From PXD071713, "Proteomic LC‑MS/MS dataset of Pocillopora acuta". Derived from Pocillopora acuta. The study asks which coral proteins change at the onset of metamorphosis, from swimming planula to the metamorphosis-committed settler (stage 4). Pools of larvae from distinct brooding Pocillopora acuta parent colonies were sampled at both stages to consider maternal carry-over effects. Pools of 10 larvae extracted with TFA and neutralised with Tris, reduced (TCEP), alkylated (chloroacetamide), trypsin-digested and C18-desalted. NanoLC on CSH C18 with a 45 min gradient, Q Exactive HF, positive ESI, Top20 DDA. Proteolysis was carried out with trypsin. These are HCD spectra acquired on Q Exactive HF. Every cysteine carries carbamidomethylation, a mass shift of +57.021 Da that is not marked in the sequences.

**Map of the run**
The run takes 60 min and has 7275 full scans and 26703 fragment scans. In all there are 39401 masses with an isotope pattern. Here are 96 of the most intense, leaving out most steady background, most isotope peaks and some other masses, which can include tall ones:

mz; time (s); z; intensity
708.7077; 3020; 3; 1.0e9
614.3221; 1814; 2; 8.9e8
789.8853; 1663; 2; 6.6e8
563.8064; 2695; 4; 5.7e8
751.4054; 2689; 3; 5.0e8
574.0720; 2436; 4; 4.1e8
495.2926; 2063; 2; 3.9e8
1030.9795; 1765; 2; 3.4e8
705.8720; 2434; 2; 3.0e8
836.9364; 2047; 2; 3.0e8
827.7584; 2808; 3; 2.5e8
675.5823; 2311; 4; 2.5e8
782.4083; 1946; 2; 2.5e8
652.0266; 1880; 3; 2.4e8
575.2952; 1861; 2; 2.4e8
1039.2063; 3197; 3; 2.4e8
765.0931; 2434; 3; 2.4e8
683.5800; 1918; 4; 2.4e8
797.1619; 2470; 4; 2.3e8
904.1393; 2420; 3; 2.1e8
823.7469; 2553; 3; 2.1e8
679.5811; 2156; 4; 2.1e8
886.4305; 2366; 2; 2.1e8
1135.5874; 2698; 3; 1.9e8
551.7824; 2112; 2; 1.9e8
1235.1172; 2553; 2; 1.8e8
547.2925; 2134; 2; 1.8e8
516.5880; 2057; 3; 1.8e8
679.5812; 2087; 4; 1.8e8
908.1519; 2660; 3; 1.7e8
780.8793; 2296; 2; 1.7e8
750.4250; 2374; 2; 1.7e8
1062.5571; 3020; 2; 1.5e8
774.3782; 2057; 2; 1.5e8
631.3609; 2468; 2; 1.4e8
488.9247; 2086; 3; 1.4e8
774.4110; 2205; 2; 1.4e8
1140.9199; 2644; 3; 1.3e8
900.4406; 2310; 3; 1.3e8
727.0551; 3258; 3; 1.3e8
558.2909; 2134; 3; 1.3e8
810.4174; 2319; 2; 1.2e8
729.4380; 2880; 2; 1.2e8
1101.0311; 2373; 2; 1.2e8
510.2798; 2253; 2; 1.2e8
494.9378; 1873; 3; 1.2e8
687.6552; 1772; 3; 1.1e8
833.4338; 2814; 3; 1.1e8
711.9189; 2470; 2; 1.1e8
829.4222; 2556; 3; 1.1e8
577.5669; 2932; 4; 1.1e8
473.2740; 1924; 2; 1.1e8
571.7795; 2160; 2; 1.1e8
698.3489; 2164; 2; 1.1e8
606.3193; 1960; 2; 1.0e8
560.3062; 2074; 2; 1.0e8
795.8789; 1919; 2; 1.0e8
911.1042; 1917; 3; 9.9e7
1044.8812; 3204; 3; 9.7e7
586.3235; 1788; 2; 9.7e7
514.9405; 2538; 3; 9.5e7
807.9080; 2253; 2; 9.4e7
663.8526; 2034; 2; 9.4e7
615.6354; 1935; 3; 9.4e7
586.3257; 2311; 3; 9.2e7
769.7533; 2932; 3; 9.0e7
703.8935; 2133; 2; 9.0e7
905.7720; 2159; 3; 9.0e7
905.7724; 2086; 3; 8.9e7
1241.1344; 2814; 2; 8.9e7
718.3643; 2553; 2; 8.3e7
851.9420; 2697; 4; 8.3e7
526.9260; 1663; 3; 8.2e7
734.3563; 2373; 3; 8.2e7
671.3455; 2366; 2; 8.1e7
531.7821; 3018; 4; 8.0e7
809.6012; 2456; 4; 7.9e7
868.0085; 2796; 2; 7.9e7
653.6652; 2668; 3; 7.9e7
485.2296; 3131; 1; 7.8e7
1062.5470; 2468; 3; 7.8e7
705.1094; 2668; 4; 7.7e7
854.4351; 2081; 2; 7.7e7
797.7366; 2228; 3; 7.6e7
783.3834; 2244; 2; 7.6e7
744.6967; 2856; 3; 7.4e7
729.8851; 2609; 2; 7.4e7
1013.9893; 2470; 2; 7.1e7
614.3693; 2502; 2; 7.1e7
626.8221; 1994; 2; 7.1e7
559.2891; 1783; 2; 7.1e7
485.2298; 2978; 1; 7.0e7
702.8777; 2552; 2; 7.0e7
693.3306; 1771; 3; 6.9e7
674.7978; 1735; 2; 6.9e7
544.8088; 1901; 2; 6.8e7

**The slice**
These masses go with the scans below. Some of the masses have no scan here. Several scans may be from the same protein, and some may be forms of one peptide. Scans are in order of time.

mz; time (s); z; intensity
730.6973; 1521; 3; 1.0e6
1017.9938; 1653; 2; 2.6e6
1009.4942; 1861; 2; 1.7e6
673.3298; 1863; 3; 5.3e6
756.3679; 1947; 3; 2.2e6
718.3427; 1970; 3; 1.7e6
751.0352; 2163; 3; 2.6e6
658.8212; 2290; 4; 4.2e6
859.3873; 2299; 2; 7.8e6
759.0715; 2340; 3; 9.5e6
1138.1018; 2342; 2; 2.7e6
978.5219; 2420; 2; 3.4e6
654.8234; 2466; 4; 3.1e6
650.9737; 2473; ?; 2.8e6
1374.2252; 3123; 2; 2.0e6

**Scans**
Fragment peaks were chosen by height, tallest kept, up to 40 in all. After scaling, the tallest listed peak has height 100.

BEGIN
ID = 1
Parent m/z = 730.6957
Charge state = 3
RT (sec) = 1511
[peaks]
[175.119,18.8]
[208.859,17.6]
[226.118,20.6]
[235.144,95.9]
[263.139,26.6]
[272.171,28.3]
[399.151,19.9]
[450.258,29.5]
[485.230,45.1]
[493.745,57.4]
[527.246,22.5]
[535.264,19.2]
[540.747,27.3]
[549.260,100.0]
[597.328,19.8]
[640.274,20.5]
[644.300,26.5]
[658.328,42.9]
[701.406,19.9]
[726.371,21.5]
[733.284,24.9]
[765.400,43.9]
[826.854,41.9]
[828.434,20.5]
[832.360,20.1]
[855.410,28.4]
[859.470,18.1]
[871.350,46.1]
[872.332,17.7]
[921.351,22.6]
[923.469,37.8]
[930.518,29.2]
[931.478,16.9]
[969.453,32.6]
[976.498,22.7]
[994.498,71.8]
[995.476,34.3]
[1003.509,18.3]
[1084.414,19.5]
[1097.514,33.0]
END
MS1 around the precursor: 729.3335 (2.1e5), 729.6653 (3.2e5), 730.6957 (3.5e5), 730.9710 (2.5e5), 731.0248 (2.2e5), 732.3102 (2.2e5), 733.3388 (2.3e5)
Call: RGHVFEENQVAGTPM[Oxidation]FQVK, confident, 99%
Annotated peaks: 549.260 b9++ | 994.498 y9 | 485.230 b8++ | 765.400 y6 | 923.469 y8 | 1097.514 b9 | 969.453 b8 | 450.258 b4 | 855.410 b7 | 540.747 b9-NH3++ | 976.498 y9-H2O | 726.371 b6 | 597.328 b5 | 859.470 y8-CH4SO

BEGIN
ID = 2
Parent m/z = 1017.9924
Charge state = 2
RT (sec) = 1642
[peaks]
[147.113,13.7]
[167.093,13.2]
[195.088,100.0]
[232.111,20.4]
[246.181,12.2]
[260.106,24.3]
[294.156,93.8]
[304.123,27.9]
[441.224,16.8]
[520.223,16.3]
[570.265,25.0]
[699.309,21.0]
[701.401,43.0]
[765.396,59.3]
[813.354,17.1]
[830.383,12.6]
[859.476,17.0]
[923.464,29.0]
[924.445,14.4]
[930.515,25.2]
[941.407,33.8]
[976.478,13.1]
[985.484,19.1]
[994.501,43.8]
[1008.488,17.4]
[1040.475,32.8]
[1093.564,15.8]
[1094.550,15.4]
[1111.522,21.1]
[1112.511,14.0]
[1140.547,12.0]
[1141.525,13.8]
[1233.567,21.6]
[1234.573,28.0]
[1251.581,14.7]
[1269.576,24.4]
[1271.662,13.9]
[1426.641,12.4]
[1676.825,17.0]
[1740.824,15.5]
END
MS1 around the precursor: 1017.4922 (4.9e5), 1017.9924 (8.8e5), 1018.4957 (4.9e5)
Call: GHVFEENQVAGTPM[Oxidation]FQVK picked at isotope +1, probable, 95%
Annotated peaks: 195.088 b2 | 294.156 b3 | 765.396 y6 | 994.501 y9 | 701.401 y6-CH4SO | 941.407 b8 | 1040.475 b9 | 923.464 y8 | 570.265 b5 | 1269.576 b12 | 1111.522 b10 | 699.309 b6 | 1008.488 p-H2O++ | 813.354 b7 | 1676.825 y15-CH4SO | 441.224 b4 | 520.223 int PM[Oxidation]FQ | 1093.564 y10 | 1740.824 y15 | 1251.581 b12-H2O | 147.113 y1 | 167.093 a2 | 246.181 y2

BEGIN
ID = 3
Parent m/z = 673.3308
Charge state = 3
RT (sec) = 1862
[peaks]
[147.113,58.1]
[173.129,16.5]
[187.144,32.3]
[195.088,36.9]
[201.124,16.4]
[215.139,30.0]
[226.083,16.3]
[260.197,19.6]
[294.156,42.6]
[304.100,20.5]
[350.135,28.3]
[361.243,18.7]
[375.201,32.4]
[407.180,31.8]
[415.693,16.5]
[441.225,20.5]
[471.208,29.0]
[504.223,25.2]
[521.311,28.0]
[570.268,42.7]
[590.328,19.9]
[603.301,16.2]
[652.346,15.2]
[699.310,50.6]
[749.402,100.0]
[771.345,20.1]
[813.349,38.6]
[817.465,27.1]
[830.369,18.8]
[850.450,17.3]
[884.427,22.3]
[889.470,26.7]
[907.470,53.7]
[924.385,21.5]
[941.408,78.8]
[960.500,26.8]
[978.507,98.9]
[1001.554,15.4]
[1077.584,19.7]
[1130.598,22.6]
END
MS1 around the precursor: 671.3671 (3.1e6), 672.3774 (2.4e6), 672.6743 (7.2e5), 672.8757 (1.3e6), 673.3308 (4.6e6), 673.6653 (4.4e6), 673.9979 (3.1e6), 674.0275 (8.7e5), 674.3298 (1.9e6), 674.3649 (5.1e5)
Call: GHVFEENQVAGTPMFQVK, confident, 99%
Annotated peaks: 749.402 y6 | 978.507 y9 | 941.408 b8 | 147.113 y1 | 907.470 y8 | 699.310 b6 | 570.268 b5 | 294.156 b3 | 813.349 b7 | 195.088 b2 | 375.201 y6++ | 407.180 b7++ | 471.208 b8++ | 521.311 y4 | 960.500 y9-H2O | 889.470 y8-H2O | 924.385 b8-NH3 | 441.225 b4 | 1077.584 y10 | 850.450 y7 | 652.346 y5

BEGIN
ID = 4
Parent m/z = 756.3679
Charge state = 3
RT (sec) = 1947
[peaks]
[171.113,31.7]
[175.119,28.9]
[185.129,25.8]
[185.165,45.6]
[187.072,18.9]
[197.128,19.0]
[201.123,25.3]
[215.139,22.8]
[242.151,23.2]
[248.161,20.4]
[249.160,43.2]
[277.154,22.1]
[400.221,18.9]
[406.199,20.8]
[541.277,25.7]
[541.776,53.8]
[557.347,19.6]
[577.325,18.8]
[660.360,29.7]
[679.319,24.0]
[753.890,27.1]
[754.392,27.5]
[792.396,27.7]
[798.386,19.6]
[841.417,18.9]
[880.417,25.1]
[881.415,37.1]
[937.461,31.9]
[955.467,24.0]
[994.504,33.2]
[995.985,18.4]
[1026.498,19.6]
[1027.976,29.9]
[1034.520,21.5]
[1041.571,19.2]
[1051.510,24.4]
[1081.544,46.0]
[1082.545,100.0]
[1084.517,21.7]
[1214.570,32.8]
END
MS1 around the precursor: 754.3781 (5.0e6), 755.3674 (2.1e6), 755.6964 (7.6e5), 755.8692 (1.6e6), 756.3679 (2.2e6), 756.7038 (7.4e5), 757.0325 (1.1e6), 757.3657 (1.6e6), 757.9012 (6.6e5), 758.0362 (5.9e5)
Call: KIWCFGPEGTGPNM[Oxidation]VIDTTK, probable, 90%
Annotated peaks: 937.461 y8 | 792.396 b6 | 1034.520 y9 | 248.161 y2 | 577.325 y5

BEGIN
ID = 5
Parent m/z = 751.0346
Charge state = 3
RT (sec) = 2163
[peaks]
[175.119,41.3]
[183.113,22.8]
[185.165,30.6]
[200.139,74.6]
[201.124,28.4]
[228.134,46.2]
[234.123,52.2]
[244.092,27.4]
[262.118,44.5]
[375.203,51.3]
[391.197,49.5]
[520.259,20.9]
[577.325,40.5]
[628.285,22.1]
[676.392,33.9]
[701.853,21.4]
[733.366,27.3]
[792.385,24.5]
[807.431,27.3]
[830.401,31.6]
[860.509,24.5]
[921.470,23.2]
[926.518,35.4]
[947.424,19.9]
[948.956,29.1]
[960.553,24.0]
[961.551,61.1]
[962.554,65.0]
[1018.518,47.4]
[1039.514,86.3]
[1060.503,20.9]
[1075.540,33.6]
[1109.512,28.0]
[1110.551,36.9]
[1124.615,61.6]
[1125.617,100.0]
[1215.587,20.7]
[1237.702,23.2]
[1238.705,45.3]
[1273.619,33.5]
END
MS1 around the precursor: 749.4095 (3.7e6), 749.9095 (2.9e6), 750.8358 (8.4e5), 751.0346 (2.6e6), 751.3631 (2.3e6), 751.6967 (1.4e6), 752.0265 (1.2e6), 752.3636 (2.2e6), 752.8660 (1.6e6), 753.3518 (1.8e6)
Compared with scan 4, this peptide measures about 16.00 Da lighter. The peaks in common include scan 4's b6 and y5. Moved by the same mass: that scan's y8 to 921.470, y9 to 1018.518.
Call: KIWCFGPEGTGPNMVIDTTK, probable, 90%
Annotated peaks: 1018.518 y9 | 577.325 y5 | 676.392 y6 | 1075.540 y10 | 807.431 y7 | 792.385 b6 | 921.470 y8 | 1215.587 y12-H2O

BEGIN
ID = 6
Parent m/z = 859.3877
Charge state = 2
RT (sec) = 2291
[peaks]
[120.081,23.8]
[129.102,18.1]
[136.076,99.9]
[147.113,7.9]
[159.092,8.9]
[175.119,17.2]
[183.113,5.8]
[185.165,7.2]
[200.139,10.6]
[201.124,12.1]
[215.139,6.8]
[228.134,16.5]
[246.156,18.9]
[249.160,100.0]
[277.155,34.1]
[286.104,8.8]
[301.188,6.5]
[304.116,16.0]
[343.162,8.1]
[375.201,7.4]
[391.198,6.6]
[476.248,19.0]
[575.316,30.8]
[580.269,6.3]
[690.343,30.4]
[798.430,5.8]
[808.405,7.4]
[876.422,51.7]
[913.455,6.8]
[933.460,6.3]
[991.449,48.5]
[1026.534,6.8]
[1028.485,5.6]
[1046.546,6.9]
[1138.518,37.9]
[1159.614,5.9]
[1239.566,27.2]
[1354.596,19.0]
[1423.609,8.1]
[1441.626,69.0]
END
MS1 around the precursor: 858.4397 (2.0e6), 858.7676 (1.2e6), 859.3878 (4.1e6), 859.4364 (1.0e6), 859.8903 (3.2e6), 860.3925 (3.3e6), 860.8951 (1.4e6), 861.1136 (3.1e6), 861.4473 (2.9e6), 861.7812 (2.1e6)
Call: YLSDTFDWDVTEAR, confident, 99%
Annotated peaks: 249.160 a2 | 136.076 Y immonium | 1441.626 y12 | 876.422 y7 | 991.449 y8 | 1138.518 y9 | 277.155 b2 | 575.316 y5 | 690.343 y6 | 1239.566 y10 | 120.081 F immonium | 476.248 y4 | 1354.596 y11 | 246.156 y2 | 175.119 y1 | 304.116 int SDT | 201.124 int LS | 159.092 W immonium | 286.104 int SDT-H2O | 1423.609 y12-H2O | 375.201 y3 | 183.113 int LS-H2O

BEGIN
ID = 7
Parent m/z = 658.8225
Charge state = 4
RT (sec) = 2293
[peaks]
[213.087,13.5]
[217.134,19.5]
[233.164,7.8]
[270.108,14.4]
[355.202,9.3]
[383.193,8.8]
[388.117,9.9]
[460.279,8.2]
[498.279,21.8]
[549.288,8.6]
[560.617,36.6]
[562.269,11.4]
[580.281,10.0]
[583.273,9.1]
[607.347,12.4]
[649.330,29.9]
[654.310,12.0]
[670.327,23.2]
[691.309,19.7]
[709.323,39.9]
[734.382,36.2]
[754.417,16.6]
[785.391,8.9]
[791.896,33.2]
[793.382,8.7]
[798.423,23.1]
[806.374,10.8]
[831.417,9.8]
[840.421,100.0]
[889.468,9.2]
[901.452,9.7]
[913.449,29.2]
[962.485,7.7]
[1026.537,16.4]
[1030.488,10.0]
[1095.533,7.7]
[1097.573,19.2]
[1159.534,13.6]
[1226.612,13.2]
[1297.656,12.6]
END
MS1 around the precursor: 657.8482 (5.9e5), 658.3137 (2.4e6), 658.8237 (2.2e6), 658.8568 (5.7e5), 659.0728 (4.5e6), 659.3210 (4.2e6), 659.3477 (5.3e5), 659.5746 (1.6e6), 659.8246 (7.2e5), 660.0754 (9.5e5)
Call: LFM[Oxidation]TAEPFPDGLAEAIDKGDVHSR, confident, 99%
Annotated peaks: 840.421 y16++ | 709.323 b6 | 560.617 y16+++ | 734.382 y14++ | 791.896 y15++ | 649.330 y12++ | 913.449 y8 | 670.327 y6 | 798.423 y7 | 498.279 y4 | 691.309 b6-H2O | 1097.573 y10 | 1026.537 y9 | 270.108 int PDG | 213.087 int PD | 1226.612 y11 | 1297.656 y12 | 562.269 b5-H2O | 806.374 b7 | 580.281 b5 | 831.417 y16-H2O++ | 583.273 int PDGLAE | 383.193 int PDGL | 549.288 y10++ | 233.164 a2 | 962.485 y18++

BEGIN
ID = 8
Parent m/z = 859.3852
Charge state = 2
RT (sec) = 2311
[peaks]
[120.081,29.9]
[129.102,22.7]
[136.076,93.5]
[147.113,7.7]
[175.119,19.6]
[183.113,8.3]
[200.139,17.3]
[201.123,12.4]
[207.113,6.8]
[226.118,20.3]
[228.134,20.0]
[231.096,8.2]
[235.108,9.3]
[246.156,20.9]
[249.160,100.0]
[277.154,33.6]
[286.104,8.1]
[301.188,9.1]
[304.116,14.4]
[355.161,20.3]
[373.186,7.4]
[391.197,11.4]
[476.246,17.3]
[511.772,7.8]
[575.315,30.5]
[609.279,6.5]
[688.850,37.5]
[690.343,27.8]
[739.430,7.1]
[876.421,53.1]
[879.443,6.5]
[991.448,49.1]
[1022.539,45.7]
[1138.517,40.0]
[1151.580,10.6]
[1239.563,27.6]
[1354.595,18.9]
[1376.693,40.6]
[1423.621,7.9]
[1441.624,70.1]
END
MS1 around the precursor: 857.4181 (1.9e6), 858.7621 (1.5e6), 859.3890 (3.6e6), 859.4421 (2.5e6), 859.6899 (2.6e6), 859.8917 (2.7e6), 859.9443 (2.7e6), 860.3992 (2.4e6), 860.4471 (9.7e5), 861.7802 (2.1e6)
Same precursor as scan 6 and at about the same time. Recurring here: that scan's y5, y6, y7, y8, y9, y10, y11 and y12.
Call: YLSDTFDWDVTEAR, confident, 99%
Annotated peaks: 249.160 a2 | 136.076 Y immonium | 1441.624 y12 | 876.421 y7 | 991.448 y8 | 1138.517 y9 | 277.154 b2 | 575.315 y5 | 120.081 F immonium | 690.343 y6 | 1239.563 y10 | 246.156 y2 | 175.119 y1 | 1354.595 y11 | 476.246 y4 | 304.116 int SDT | 201.123 int LS | 183.113 int LS-H2O | 231.096 int TE | 286.104 int SDT-H2O | 1423.621 y12-H2O

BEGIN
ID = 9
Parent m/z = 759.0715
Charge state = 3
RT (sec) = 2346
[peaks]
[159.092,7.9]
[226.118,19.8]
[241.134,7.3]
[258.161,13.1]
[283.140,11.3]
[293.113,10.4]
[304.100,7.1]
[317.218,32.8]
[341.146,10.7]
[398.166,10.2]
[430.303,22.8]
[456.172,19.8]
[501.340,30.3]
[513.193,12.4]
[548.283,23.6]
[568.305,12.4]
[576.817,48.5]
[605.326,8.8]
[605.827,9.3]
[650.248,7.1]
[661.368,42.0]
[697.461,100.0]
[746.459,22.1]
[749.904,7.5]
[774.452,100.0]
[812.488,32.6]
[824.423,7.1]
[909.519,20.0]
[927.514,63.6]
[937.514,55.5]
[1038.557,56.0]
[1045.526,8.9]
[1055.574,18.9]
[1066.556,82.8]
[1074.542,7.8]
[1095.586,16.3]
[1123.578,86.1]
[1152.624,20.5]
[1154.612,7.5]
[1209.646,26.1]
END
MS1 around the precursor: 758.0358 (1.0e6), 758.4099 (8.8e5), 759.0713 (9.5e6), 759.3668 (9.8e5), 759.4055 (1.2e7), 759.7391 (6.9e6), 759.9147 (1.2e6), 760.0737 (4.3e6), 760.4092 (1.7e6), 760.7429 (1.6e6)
Call: YRVELLYEGPQDDPVALGIK, confident, 99%
Annotated peaks: 774.452 b6 | 697.461 y7 | 1123.578 b9 | 1066.556 b8 | 927.514 y9 | 1038.557 a8 | 937.514 b7 | 576.817 y11++ | 661.368 b5 | 317.218 y3 | 812.488 y8 | 501.340 y5 | 1209.646 y12 | 548.283 b4 | 430.303 y4 | 746.459 a6 | 1152.624 y11 | 909.519 a7 | 226.118 int PQ | 456.172 int PQDD | 1055.574 y10 | 1095.586 a9 | 568.305 y11-NH3++ | 283.140 int GPQ | 341.146 int PQD | 293.113 int YE | 398.166 int GPQD | 605.827 y12++ isotope | 605.326 y12++

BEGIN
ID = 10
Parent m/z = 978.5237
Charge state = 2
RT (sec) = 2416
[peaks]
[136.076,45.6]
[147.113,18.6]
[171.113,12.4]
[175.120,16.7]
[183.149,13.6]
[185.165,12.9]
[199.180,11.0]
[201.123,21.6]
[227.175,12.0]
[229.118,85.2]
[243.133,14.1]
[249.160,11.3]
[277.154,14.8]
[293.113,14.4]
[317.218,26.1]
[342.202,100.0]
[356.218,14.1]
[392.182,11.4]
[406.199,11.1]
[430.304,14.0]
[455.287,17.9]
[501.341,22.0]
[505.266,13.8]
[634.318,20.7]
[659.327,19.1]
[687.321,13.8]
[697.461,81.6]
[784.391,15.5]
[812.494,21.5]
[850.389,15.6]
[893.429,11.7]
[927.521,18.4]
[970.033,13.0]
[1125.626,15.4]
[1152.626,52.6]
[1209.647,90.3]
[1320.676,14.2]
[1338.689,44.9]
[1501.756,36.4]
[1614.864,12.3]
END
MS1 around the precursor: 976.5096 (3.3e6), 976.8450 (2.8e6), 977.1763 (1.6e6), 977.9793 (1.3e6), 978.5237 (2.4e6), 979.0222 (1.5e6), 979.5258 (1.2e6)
Compared with scan 9, this peptide measures about 319.16 Da lighter. Recurring here: that scan's y3, y4, y5, y7, y8, y9, y11 and y12. Shifted by that mass: that scan's b4 to 229.118 (b2 here), b5 to 342.202 (b3 here), b6 to 455.287 (b4 here).
Call: VELLYEGPQDDPVALGIK, confident, 99%
Annotated peaks: 342.202 b3 | 1209.647 y12 | 229.118 b2 | 697.461 y7 | 1152.626 y11 | 136.076 Y immonium | 1338.689 y13 | 1501.756 y14 | 317.218 y3 | 501.341 y5 | 201.123 a2 | 812.494 y8 | 147.113 y1 | 927.521 y9 | 455.287 b4 | 277.154 int LY | 293.113 int YE | 1320.676 y13-H2O | 356.218 int ELL | 243.133 int EL | 430.304 y4 | 171.113 int VA | 227.175 int LL | 249.160 int LY-CO | 406.199 int LYE | 199.180 int LL-CO

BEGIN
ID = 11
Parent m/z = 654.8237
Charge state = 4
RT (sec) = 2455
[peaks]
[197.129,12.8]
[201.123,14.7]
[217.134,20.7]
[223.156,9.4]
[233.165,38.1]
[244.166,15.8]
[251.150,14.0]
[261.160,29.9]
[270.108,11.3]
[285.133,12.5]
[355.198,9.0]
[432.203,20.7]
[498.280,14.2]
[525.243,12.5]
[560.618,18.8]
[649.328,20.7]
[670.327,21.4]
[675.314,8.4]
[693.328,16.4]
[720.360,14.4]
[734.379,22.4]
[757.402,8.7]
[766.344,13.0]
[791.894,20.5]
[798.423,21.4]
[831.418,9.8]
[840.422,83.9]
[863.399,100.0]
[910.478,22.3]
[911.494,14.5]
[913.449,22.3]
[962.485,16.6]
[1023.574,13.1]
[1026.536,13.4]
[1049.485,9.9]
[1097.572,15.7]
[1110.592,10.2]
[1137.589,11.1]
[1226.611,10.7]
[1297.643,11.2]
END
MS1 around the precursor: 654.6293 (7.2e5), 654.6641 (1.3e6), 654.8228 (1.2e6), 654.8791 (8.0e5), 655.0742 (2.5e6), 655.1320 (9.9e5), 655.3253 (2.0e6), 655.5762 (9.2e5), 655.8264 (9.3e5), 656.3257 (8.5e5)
Against scan 7, the neutral mass is about 16.00 Da lighter. Shared peaks include scan 7's y11, y12, y12++, y14++, y15++, y16++, y16+++ and y18++. Shifted by that mass: that scan's b6 to 693.328.
Call: LFMTAEPFPDGLAEAIDKGDVHSR, confident, 99%
Annotated peaks: 840.422 y16++ | 233.165 a2 | 261.160 b2 | 734.379 y14++ | 913.449 y8 | 798.423 y7 | 670.327 y6 | 649.328 y12++ | 791.894 y15++ | 560.618 y16+++ | 962.485 y18++ | 693.328 b6 | 1097.572 y10 | 498.280 y4 | 1026.536 y9 | 270.108 int PDG | 1297.643 y12 | 1226.611 y11 | 831.418 y16-H2O++ | 675.314 b6-H2O

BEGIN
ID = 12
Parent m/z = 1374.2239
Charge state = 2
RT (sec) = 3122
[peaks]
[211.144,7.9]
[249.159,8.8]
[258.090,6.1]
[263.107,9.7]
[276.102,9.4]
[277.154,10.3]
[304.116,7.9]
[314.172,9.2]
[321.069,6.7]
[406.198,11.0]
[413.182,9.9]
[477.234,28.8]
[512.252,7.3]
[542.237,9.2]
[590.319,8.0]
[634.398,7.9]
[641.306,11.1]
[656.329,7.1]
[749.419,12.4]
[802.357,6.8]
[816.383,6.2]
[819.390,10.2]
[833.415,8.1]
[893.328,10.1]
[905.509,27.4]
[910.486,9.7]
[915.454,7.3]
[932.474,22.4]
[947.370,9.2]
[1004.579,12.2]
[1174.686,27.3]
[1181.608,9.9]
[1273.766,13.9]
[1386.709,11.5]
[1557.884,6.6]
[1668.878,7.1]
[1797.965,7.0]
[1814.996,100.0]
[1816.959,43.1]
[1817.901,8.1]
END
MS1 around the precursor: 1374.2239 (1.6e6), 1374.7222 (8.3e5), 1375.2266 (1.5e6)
Call: YIEAIENVPCGNIVGLVGVDQFLVK picked at isotope +1, confident, 99%
Annotated peaks: 1814.996 y17 | 477.234 b4 | 905.509 y8 | 1174.686 y11 | 932.474 b8 | 1273.766 y12 | 749.419 y6 | 1004.579 y9 | 641.306 int PCGNIV | 406.198 b3 | 277.154 b2 | 314.172 int IEA | 542.237 int PCGNI | 249.159 a2 | 833.415 b7 | 590.319 b5 | 634.398 y5 | 915.454 b8-NH3 | 1797.965 y17-NH3 | 1557.884 y15 | 816.383 b7-NH3 | 258.090 int PC

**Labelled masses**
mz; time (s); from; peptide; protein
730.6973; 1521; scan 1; RGHVFEENQVAGTPM[Oxidation]FQVK; Tr-type G domain-containing protein (A0A3M6TZW6)
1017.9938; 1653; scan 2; GHVFEENQVAGTPM[Oxidation]FQVK picked at isotope +1; Tr-type G domain-containing protein (A0A3M6TZW6)
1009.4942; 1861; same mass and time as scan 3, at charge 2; GHVFEENQVAGTPMFQVK; Tr-type G domain-containing protein (A0A3M6TZW6)
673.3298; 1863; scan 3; GHVFEENQVAGTPMFQVK; Tr-type G domain-containing protein (A0A3M6TZW6)
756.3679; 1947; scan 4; KIWCFGPEGTGPNM[Oxidation]VIDTTK; Tr-type G domain-containing protein (A0A3M6TZW6)
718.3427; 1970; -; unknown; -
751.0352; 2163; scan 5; KIWCFGPEGTGPNMVIDTTK; Tr-type G domain-containing protein (A0A3M6TZW6)
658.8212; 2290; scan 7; LFM[Oxidation]TAEPFPDGLAEAIDKGDVHSR; Tr-type G domain-containing protein (A0A3M6TZW6)
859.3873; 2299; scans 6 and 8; YLSDTFDWDVTEAR; Tr-type G domain-containing protein (A0A3M6TZW6)
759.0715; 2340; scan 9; YRVELLYEGPQDDPVALGIK; Tr-type G domain-containing protein (A0A3M6TZW6)
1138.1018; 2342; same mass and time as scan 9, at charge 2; YRVELLYEGPQDDPVALGIK; Tr-type G domain-containing protein (A0A3M6TZW6)
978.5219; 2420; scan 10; VELLYEGPQDDPVALGIK; Tr-type G domain-containing protein (A0A3M6TZW6)
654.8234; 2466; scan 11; LFMTAEPFPDGLAEAIDKGDVHSR; Tr-type G domain-containing protein (A0A3M6TZW6)
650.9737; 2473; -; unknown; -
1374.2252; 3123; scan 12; YIEAIENVPCGNIVGLVGVDQFLVK picked at isotope +1; Tr-type G domain-containing protein (A0A3M6TZW6)

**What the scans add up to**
- Scans 1, 2, 3, 4, 5, 6, 7, 8, 9, 10, 11 and 12: 8 peptides of Tr-type G domain-containing protein (pdam_00007646, A0A3M6TZW6, Pocillopora damicornis). These scans cover residues 350-369, 440-464, 585-608, 617-650 and 750-768 of its 842 residues.